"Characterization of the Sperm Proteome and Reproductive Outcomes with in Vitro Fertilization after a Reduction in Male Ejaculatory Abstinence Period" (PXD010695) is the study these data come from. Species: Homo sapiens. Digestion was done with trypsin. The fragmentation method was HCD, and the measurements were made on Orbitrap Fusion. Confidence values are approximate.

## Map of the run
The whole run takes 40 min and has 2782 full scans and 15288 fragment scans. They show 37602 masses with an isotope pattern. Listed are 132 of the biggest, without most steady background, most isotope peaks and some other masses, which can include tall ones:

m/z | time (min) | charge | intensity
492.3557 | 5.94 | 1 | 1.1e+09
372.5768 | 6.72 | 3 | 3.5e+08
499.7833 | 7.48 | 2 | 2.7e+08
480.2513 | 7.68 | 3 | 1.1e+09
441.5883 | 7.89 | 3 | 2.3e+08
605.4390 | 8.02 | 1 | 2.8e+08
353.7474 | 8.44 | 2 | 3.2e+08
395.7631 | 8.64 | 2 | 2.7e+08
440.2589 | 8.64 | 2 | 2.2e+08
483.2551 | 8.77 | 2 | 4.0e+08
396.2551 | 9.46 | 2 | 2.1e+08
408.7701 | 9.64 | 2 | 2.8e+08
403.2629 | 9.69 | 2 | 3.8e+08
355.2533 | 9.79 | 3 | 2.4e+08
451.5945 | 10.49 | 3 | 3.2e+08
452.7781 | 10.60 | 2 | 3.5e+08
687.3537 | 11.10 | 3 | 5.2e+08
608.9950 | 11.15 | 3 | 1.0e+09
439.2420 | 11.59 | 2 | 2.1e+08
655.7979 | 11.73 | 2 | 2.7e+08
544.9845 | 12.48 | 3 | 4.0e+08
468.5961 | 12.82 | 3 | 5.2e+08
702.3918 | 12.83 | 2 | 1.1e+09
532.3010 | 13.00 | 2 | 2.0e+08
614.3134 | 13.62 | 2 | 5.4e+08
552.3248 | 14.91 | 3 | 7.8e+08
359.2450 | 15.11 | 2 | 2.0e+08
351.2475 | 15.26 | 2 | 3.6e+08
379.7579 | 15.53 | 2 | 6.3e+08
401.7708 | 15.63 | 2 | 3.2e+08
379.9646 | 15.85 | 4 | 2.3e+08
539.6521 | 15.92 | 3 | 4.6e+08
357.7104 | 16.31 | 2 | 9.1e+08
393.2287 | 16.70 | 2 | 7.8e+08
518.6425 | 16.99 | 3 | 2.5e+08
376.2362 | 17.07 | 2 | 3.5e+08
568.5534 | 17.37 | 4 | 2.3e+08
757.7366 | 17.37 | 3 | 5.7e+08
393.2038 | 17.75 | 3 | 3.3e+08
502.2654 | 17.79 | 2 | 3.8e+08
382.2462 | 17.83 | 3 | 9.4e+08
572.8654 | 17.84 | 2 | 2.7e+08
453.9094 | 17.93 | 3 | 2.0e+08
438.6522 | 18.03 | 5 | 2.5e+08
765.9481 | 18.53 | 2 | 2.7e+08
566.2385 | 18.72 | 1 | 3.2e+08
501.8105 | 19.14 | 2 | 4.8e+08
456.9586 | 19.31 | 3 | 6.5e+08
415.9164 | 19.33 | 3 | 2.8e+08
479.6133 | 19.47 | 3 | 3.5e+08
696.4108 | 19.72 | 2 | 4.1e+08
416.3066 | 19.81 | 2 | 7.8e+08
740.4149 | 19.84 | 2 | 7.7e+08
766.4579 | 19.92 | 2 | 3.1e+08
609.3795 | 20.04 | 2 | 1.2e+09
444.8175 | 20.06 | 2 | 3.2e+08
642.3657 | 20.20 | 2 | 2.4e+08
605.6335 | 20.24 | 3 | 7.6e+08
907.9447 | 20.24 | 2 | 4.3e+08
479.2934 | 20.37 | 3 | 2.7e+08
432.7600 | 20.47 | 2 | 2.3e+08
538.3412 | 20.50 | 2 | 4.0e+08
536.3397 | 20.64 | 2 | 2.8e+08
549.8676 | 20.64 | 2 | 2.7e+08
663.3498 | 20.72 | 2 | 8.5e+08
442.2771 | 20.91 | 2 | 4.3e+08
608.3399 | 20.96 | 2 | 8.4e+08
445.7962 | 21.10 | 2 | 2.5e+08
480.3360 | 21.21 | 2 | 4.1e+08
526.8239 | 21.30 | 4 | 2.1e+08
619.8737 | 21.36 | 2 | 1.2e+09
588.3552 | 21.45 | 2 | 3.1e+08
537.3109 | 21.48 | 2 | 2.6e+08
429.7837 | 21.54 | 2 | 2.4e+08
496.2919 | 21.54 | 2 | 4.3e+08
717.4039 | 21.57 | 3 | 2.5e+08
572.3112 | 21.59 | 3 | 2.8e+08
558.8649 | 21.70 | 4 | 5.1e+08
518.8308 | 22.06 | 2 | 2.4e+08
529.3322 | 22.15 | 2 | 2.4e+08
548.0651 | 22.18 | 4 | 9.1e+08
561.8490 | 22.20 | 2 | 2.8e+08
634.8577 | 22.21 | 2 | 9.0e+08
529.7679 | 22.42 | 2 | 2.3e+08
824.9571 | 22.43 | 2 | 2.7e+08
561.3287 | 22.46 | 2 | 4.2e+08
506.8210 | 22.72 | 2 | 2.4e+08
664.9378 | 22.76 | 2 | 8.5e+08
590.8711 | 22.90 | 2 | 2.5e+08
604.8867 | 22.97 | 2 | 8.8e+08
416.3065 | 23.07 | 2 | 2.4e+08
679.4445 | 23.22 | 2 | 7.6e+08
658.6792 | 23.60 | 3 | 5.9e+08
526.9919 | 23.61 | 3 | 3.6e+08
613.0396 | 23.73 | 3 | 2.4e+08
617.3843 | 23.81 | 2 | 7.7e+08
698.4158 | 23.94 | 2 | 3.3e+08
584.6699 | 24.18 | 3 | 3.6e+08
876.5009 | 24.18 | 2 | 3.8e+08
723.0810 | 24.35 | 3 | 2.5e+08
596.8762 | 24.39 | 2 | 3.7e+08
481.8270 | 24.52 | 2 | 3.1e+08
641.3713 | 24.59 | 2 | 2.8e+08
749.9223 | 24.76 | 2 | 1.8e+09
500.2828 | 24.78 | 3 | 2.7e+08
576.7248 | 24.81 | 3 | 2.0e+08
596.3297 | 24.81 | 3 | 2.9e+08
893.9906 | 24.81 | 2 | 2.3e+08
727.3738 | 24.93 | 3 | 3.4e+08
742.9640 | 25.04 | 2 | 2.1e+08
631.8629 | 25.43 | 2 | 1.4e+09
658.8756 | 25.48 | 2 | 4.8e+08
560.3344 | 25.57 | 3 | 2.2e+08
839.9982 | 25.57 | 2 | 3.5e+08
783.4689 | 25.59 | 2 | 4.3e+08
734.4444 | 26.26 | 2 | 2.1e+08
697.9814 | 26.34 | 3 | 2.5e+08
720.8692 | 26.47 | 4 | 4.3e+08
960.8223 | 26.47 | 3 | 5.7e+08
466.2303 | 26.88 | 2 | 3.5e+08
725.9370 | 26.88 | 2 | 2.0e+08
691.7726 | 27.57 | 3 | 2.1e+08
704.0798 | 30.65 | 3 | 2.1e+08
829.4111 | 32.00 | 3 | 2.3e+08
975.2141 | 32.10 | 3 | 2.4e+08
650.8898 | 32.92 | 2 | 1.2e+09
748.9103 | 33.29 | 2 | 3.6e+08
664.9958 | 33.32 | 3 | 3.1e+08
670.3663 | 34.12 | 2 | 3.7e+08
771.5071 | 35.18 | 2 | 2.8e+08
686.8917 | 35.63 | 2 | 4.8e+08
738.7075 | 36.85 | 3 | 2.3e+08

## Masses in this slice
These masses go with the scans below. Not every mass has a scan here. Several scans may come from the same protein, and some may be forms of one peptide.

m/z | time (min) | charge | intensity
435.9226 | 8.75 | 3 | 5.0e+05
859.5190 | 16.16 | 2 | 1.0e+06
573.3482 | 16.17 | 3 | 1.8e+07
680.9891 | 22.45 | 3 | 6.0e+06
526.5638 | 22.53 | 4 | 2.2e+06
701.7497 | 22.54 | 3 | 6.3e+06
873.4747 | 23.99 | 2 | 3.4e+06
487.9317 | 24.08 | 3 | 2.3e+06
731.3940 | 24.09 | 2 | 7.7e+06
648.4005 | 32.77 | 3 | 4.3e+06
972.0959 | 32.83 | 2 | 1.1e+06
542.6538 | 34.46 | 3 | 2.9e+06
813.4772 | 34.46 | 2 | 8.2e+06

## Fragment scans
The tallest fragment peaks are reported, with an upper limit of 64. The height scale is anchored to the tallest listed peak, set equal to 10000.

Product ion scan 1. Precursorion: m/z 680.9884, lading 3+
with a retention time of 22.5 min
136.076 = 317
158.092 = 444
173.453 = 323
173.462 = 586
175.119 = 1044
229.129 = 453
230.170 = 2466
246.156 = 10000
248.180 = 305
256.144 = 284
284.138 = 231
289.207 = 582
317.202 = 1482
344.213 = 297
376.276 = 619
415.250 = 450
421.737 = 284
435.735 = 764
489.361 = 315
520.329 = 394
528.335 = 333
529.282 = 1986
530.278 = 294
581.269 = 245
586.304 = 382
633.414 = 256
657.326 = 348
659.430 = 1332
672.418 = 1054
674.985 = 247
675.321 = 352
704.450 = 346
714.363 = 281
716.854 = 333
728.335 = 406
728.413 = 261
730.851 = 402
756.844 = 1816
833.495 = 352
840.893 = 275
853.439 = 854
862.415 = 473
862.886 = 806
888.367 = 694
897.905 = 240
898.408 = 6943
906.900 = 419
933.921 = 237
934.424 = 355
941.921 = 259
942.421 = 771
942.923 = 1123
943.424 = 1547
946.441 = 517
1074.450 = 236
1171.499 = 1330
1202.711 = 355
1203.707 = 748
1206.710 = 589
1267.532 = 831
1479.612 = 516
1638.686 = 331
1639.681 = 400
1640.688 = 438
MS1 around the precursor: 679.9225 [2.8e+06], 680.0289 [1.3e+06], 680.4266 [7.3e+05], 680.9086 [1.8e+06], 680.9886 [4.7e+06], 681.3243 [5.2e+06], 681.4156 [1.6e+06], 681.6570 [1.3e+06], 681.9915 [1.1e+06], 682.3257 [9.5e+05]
Best candidate: (+229.16)-SPDGAGRPWC(+57.02)FYGDAR
Conf.: 0.99
Other possibilities: none found
Labelled peaks:
- Y immonium, 136.076
- y1-NH3, 158.092
- y1, 175.119
- y2-NH3, 229.129
- intact tag, 230.170
- y2, 246.156
- internal PW-CO, 256.144
- internal PW, 284.138
- a1, 289.207
- b1, 317.202
- b7++, 435.735
- b3, 529.282
- y5, 581.269
- b4, 586.304
- precursor-H2O+++, 674.985
- precursor-NH3+++, 675.321
- b6, 714.363
- y6, 728.335
- b11++, 730.851
- y13++, 756.844
- b13++, 840.893
- b7-NH3, 853.439
- y15++, 862.886
- y7, 888.367
- b14++, 898.408
- b15++, 933.921
- b15++ isotope, 934.424
- y8, 1074.450
- y9, 1171.499
Likely interfering peptide: (+229.16)-NAIEALGSK(+229.16)/2 at m/z 680.91, with y1 376.276, b2 415.250, y3 520.329, b3 528.335, y4 633.414, y5 704.450, b5 728.413, y6 833.495

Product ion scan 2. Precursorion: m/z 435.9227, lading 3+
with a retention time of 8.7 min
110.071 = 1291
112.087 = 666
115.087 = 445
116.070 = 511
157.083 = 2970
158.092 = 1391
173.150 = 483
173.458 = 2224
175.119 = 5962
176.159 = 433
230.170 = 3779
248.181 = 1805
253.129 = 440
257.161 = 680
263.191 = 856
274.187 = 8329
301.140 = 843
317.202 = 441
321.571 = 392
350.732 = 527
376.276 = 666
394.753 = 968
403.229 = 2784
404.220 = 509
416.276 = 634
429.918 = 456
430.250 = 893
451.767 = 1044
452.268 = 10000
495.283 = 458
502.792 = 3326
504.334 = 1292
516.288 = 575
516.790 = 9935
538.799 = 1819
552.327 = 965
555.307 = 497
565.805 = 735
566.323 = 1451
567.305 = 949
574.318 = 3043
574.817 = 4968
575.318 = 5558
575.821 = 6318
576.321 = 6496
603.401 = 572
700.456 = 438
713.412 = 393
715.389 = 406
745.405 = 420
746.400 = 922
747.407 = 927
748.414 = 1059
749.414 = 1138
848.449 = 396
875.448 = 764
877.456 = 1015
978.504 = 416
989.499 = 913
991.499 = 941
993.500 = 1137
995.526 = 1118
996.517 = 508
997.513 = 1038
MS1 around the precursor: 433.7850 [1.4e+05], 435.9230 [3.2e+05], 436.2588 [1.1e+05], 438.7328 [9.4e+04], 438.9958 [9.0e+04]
Best candidate: (+229.16)-SK(+229.16)NDEVR
Conf.: 0.95
Other possibilities: none found
Labelled peaks:
- R-NH3 immonium, 112.087
- y1-NH3, 158.092
- y1, 175.119
- intact tag, 230.170
- y2-NH3, 257.161
- y2, 274.187
- b1, 317.202
- b3++, 394.753
- y3, 403.229
- precursor-H2O+++, 429.918
- precursor-NH3+++, 430.250
- b4++, 452.268
- y6++, 495.283
- b5++, 516.790
- b6++, 566.323

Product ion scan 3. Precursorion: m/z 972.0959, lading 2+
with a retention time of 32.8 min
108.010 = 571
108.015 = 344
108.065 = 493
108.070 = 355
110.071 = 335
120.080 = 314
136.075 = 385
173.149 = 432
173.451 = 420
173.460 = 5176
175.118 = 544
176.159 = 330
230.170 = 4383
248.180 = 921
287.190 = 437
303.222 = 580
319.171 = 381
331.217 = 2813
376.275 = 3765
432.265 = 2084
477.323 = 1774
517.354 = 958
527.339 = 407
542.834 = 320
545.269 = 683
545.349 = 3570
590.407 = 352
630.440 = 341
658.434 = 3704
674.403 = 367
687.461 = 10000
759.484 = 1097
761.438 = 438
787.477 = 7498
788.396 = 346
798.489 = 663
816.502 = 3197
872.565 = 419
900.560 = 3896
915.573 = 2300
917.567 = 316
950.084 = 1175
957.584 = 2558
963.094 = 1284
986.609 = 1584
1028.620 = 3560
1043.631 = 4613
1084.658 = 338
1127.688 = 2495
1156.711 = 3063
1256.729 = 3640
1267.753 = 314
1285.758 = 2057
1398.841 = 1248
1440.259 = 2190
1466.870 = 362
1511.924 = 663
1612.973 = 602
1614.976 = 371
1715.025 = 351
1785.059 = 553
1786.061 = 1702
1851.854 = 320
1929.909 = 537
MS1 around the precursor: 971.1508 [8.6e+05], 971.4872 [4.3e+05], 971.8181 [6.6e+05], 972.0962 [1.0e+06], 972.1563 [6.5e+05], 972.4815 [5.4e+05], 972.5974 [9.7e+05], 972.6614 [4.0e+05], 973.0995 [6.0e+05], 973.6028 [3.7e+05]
Best candidate: (+229.16)-TTLLELGAVEPLTK(+229.16)
Conf.: 0.99
Other possibilities: none found
Labelled peaks:
- intact tag, 230.170
- a1, 303.222
- b1, 331.217
- y1, 376.275
- b2, 432.265
- y2, 477.323
- a3, 517.354
- b3-H2O, 527.339
- b3, 545.349
- y3, 590.407
- a4, 630.440
- b4, 658.434
- y4, 687.461
- a5, 759.484
- b5, 787.477
- y5-H2O, 798.489
- y5, 816.502
- a6, 872.565
- b6, 900.560
- y6, 915.573
- b7, 957.584
- precursor-H2O++, 963.094
- y7, 986.609
- b8, 1028.620
- y8, 1043.631
- b9, 1127.688
- y9, 1156.711
- b10, 1256.729
- y10-H2O, 1267.753
- y10, 1285.758
- y11, 1398.841
- b12, 1466.870
- y12, 1511.924
- y13, 1612.973

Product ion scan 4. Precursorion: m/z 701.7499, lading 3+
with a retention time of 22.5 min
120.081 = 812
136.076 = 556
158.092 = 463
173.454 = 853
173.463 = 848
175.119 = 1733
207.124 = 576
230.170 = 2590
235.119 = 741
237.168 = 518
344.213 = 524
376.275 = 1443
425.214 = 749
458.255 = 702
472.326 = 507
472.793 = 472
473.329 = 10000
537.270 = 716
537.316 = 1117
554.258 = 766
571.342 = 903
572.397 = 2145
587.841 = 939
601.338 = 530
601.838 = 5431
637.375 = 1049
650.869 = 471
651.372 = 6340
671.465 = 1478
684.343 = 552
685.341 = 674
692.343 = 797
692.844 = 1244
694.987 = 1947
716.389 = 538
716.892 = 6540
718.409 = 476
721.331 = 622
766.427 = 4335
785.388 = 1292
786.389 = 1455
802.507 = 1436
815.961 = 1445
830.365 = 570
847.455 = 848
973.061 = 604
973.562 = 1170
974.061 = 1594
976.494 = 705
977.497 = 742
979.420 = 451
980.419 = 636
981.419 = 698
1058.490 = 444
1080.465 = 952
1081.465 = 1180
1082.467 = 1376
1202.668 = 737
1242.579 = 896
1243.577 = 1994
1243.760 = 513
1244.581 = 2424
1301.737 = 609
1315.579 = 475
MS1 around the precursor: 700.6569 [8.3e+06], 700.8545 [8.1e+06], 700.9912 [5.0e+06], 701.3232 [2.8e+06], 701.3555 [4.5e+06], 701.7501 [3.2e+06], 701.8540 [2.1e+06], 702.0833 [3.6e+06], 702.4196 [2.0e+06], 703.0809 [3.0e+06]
Best candidate: (+229.16)-VK(+229.16)EEEEVMVVPK(+229.16)
Conf.: 0.99
Other possibilities: none found
Labelled peaks:
- intact tag, 230.170
- y2++, 237.168
- y1, 376.275
- b4++, 472.793
- y2, 473.329
- b5++, 537.316
- y3, 572.397
- b6++, 601.838
- b7++, 651.372
- y4, 671.465
- b8++, 716.892
- b9++, 766.427
- y5, 802.507
- b10++, 815.961
- b6, 1202.668
- b7, 1301.737
Likely interfering peptide: (+229.16)-FC(+57.02)FTPHTEEGC(+57.02)LSER/3 at m/z 700.32, with y1 175.119, b2 537.270, y6 721.331, b4 785.388, y8 979.420, y9 1080.465

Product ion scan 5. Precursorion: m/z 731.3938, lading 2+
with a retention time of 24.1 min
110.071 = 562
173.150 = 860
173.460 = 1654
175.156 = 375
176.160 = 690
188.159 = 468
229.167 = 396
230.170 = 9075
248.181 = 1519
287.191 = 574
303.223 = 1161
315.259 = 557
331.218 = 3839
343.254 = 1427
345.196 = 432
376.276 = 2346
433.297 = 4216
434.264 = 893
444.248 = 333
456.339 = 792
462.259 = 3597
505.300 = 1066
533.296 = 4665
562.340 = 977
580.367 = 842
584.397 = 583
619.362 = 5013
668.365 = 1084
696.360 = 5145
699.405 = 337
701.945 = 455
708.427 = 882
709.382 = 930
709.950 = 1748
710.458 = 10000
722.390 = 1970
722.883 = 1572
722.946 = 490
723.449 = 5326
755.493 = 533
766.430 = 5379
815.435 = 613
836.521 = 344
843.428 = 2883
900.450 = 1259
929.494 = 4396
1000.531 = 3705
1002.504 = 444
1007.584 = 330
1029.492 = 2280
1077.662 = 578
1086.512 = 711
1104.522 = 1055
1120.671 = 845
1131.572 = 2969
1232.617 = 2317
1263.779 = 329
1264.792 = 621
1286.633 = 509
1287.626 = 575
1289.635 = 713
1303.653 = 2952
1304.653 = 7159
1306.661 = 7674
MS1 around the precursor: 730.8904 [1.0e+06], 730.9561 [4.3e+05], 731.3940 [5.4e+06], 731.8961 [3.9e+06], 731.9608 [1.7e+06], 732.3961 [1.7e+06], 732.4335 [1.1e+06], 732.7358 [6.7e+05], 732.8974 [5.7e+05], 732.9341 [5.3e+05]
Best candidate: (+229.16)-TMAYFGEGK(+229.16)
Conf.: 0.99
Other possibilities: none found
Labelled peaks:
- intact tag, 230.170
- a1, 303.223
- b1, 331.218
- y1, 376.276
- y2, 433.297
- a2, 434.264
- b2-H2O, 444.248
- b2, 462.259
- a3, 505.300
- b3, 533.296
- y3, 562.340
- y4, 619.362
- a4, 668.365
- b4, 696.360
- precursor-H2O++, 722.390
- precursor-NH3++, 722.883
- y5, 766.430
- a5, 815.435
- b5, 843.428
- b6, 900.450
- y6, 929.494
- y7, 1000.531
- b7, 1029.492
- b8, 1086.512
- y8, 1131.572

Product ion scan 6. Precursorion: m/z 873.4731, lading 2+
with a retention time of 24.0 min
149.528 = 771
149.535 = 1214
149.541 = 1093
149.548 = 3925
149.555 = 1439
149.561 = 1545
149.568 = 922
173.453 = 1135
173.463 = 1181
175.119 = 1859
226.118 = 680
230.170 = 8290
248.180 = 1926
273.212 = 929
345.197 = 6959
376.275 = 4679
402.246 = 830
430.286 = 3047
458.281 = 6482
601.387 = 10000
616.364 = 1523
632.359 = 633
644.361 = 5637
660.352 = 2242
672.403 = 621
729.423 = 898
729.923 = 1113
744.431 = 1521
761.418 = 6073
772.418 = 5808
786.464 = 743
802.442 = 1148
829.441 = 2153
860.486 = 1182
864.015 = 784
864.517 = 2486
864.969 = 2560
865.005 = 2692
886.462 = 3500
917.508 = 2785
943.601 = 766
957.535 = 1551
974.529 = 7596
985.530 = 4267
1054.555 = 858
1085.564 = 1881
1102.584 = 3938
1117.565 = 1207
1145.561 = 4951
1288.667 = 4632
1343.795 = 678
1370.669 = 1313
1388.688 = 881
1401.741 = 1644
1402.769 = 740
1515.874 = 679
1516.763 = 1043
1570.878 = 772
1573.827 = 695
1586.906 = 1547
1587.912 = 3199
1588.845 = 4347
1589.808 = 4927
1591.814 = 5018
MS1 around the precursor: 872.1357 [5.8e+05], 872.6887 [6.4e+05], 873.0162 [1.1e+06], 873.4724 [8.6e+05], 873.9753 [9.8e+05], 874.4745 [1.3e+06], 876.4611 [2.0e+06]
Best candidate: (+229.16)-DIWQGGVC(+57.02)PQK(+229.16)
Conf.: 0.99
Other possibilities: none found
Labelled peaks:
- internal PQ, 226.118
- intact tag, 230.170
- b1, 345.197
- y1, 376.275
- a2, 430.286
- b2, 458.281
- y3, 601.387
- a3, 616.364
- b3, 644.361
- y4, 761.418
- b4, 772.418
- b5, 829.441
- y5, 860.486
- b6, 886.462
- y6, 917.508
- a7, 957.535
- y7, 974.529
- b7, 985.530
- y8-NH3, 1085.564
- y8, 1102.584
- a8, 1117.565
- b8, 1145.561
- y9, 1288.667
- b10, 1370.669
- y10, 1401.741

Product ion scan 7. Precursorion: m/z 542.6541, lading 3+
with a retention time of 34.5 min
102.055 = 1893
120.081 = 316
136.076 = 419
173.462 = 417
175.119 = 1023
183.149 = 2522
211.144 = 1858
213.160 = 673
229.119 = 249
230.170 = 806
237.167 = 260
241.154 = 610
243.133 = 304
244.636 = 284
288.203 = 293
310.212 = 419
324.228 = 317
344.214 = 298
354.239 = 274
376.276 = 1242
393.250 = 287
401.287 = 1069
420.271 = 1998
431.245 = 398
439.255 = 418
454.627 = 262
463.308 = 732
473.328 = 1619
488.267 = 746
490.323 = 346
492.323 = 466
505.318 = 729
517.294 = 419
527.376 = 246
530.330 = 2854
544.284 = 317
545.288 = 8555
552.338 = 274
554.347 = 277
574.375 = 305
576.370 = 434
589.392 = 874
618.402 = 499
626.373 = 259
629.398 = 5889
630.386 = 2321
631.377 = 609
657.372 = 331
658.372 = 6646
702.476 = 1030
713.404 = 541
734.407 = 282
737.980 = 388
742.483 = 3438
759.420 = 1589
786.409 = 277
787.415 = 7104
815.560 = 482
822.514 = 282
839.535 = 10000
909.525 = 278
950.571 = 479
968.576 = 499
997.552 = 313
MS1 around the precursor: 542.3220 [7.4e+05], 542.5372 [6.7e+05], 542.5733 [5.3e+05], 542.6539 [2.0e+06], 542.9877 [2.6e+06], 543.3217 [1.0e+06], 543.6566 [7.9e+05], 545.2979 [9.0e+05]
Best candidate: (+229.16)-NSGGLEPLVELLR
Conf.: 0.99
Other possibilities: none found
Labelled peaks:
- E immonium, 102.055
- y1, 175.119
- internal PL-CO, 183.149
- internal PL, 211.144
- internal LV, 213.160
- internal VE, 229.119
- intact tag, 230.170
- internal LE, 243.133
- y2, 288.203
- internal PLV, 310.212
- b1, 344.214
- y3, 401.287
- y7++, 420.271
- b2, 431.245
- internal EPLV, 439.255
- b3, 488.267
- a4, 517.294
- y4, 530.330
- b4, 545.288
- internal PLVEL, 552.338
- y5, 629.398
- b5, 658.372
- y6, 742.483
- a6, 759.420
- b6, 787.415
- y7-NH3, 822.514
- y7, 839.535
- y8-H2O, 950.571
- y8, 968.576
- b8, 997.552

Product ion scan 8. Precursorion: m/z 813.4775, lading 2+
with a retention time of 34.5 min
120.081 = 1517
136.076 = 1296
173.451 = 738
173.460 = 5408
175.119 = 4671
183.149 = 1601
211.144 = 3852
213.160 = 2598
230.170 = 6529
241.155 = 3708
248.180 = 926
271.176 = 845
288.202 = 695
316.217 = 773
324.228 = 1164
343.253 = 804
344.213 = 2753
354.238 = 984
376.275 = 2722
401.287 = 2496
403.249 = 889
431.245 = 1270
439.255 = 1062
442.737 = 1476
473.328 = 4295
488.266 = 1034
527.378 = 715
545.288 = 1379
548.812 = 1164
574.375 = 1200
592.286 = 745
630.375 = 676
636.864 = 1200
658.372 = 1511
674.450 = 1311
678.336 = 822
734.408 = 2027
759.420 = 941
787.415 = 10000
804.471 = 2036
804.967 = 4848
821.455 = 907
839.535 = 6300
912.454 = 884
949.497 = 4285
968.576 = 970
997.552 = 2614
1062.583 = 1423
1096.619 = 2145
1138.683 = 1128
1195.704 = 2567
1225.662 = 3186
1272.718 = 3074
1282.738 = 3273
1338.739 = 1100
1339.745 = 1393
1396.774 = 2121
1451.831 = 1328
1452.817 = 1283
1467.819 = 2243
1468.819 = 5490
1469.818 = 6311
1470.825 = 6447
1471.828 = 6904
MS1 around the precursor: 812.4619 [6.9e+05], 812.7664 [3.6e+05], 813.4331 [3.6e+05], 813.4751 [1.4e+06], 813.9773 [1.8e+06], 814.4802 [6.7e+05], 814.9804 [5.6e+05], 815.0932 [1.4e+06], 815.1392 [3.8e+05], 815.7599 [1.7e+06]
Same neutral mass as scan 7, in a different charge state and at about the same time. Recurring here: that scan's b5, b6, b8, y1, y2, y3, y7 and y8.
Best candidate: (+229.16)-NSGGLEPLVELLR
Conf.: 0.99
Other possibilities: none found
Labelled peaks:
- y1, 175.119
- intact tag, 230.170
- y2-NH3, 271.176
- y2, 288.202
- a1, 316.217
- b1, 344.213
- y3, 401.287
- a2, 403.249
- b2, 431.245
- internal EPLV, 439.255
- b3, 488.266
- b4, 545.288
- a5, 630.375
- b5, 658.372
- a6, 759.420
- b6, 787.415
- precursor-H2O++, 804.471
- precursor-NH3++, 804.967
- y7, 839.535
- y8, 968.576
- b8, 997.552
- b9, 1096.619
- y10, 1138.683
- y11, 1195.704
- b10, 1225.662
- y12, 1282.738
- b11, 1338.739
- b11 isotope, 1339.745
- b12, 1451.831

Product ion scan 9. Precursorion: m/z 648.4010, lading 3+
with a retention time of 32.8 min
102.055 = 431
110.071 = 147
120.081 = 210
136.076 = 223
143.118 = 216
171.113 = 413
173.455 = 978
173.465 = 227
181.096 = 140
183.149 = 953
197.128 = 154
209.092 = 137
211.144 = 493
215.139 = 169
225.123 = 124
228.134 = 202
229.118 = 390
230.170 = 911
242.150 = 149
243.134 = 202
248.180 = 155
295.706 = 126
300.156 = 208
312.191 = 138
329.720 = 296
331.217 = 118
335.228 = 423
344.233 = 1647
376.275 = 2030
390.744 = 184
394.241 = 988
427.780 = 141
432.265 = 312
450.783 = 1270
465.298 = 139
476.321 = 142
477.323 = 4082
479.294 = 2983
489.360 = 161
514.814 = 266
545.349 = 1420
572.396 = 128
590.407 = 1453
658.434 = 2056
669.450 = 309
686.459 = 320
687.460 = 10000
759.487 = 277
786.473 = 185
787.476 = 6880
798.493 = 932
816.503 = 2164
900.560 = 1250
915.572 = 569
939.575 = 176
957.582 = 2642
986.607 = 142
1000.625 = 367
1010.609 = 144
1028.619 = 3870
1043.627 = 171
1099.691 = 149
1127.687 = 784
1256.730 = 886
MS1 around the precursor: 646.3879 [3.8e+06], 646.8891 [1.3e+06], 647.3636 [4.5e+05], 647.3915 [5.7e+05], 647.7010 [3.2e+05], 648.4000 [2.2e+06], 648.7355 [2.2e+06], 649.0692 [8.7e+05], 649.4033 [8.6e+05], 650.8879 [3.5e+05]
The same neutral mass as scan 3, at another charge and at about the same time. Shared peaks include scan 3's y1, y2, y3, y4, y5, y6, y7 and y8.
Best candidate: (+229.16)-TTLLELGAVEPLTK(+229.16)
Conf.: 0.99
Other possibilities: none found
Labelled peaks:
- E immonium, 102.055
- internal LG-CO, 143.118
- internal LG, 171.113
- internal PL-CO, 183.149
- internal TL-H2O, 197.128
- internal PL, 211.144
- internal TL, 215.139
- internal LE-H2O, 225.123
- internal GAV, 228.134
- internal VE, 229.118
- intact tag, 230.170
- internal LGA, 242.150
- internal LE, 243.134
- y3++, 295.706
- internal ELG, 300.156
- internal PLT, 312.191
- b1, 331.217
- y4-H2O++, 335.228
- y4++, 344.233
- y1, 376.275
- b2, 432.265
- y2, 477.323
- b3, 545.349
- y3-H2O, 572.396
- y3, 590.407
- b4, 658.434
- y4-H2O, 669.450
- y4, 687.460
- a5, 759.487
- b5, 787.476
- y5-H2O, 798.493
- y5, 816.503
- b6, 900.560
- y6, 915.572
- b7-H2O, 939.575
- b7, 957.582
- y7, 986.607
- a8, 1000.625
- b8-H2O, 1010.609
- b8, 1028.619
- y8, 1043.627
- a9, 1099.691
- b9, 1127.687
- b10, 1256.730

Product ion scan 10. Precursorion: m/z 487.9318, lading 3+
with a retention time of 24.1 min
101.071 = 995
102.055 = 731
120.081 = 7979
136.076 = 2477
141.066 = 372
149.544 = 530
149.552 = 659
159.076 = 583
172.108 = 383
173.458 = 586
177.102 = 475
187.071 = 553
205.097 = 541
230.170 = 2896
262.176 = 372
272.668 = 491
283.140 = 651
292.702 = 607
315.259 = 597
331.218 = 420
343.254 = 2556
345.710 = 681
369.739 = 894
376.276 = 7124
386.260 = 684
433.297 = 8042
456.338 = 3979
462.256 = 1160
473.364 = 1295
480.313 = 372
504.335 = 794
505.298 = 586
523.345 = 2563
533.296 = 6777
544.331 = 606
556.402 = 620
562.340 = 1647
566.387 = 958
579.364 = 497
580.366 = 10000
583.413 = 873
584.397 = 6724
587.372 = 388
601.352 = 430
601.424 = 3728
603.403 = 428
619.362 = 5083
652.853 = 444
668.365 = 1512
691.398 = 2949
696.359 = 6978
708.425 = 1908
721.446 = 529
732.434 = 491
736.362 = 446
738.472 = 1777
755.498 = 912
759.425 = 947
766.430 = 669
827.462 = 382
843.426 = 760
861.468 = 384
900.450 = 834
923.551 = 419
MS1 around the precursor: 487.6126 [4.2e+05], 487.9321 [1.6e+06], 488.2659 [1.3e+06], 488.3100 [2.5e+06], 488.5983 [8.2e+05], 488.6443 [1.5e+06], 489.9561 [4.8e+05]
Same neutral mass as scan 5, in a different charge state and at about the same time. Recurring here: that scan's b4, b5, b6, y1, y2, y3, y4 and y5.
Best candidate: (+229.16)-TMAYFGEGK(+229.16)
Conf.: 0.99
Other possibilities: none found
Labelled peaks:
- E immonium, 102.055
- F immonium, 120.081
- Y immonium, 136.076
- internal GE-CO, 159.076
- internal FG-CO, 177.102
- internal GE, 187.071
- internal FG, 205.097
- intact tag, 230.170
- y3-H2O++, 272.668
- b1, 331.218
- y1, 376.276
- y2, 433.297
- b2, 462.256
- a3, 505.298
- b3, 533.296
- y3-H2O, 544.331
- y3, 562.340
- y4-H2O, 601.352
- y4, 619.362
- a4, 668.365
- b4, 696.359
- y5, 766.430
- b5, 843.426
- b6, 900.450

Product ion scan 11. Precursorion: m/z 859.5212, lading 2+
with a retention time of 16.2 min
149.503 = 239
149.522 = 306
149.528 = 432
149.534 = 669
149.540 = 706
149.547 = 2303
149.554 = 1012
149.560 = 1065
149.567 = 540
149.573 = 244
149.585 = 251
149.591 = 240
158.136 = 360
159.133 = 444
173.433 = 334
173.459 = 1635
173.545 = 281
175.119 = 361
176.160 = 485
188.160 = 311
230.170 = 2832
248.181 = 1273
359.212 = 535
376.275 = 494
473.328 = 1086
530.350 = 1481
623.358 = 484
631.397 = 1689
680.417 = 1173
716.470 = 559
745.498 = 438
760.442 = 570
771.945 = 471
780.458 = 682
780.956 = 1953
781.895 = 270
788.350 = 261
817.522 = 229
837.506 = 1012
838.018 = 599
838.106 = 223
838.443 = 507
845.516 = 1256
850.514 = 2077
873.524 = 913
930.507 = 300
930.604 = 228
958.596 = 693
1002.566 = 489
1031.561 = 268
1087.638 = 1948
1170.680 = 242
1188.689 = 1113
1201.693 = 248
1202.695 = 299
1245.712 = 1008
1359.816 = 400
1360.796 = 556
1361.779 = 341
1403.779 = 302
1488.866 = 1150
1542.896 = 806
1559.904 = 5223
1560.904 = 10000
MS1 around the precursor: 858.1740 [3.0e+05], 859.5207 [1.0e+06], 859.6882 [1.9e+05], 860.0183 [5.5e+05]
Best candidate: (+229.16)-EK(+229.16)ELETGPK(+229.16)
Conf.: 0.99
Other possibilities: none found
Labelled peaks:
- intact tag, 230.170
- b1, 359.212
- y1, 376.275
- y2, 473.328
- y3, 530.350
- b7++, 623.358
- y4, 631.397
- y8++, 680.417
- b2, 716.470
- y5, 760.442
- a3, 817.522
- b3, 845.516
- precursor-H2O++, 850.514
- y6, 873.524
- a4, 930.604
- b4, 958.596
- y7, 1002.566
- b5, 1087.638
- b6-H2O, 1170.680
- b6, 1188.689
- b7, 1245.712
- y8, 1359.816

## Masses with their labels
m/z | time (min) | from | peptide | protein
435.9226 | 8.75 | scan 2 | (+229.16)-SK(+229.16)NDEVR | ARMC3
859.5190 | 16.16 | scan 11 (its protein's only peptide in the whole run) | (+229.16)-EK(+229.16)ELETGPK(+229.16) | CTTN (rests on one peptide)
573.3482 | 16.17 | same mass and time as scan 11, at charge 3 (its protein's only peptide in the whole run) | (+229.16)-EK(+229.16)ELETGPK(+229.16) | CTTN (rests on one peptide)
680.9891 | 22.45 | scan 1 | (+229.16)-SPDGAGRPWC(+57.02)FYGDAR | PRSS12
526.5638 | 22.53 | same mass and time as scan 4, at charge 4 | (+229.16)-VK(+229.16)EEEEVMVVPK(+229.16) | ARMC3
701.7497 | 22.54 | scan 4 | (+229.16)-VK(+229.16)EEEEVMVVPK(+229.16) | ARMC3
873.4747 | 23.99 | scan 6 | (+229.16)-DIWQGGVC(+57.02)PQK(+229.16) | PRSS12
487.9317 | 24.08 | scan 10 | (+229.16)-TMAYFGEGK(+229.16) | PRSS12
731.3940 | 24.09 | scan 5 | (+229.16)-TMAYFGEGK(+229.16) | PRSS12
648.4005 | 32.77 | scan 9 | (+229.16)-TTLLELGAVEPLTK(+229.16) | ARMC3
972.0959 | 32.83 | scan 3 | (+229.16)-TTLLELGAVEPLTK(+229.16) | ARMC3
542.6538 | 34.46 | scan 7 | (+229.16)-NSGGLEPLVELLR | ARMC3
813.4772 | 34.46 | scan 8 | (+229.16)-NSGGLEPLVELLR | ARMC3

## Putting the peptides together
- Scans 1, 5, 6 and 10: 3 peptides of Neurotrypsin (PRSS12, P56730). These scans cover residues 140-155, 252-262 and 551-559 of its 875 residues.
- Scans 2, 3, 4, 7, 8 and 9: 4 peptides of Armadillo repeat-containing protein 3 (ARMC3, Q5W041). These scans cover residues 61-74, 478-497 and 693-704 of its 872 residues.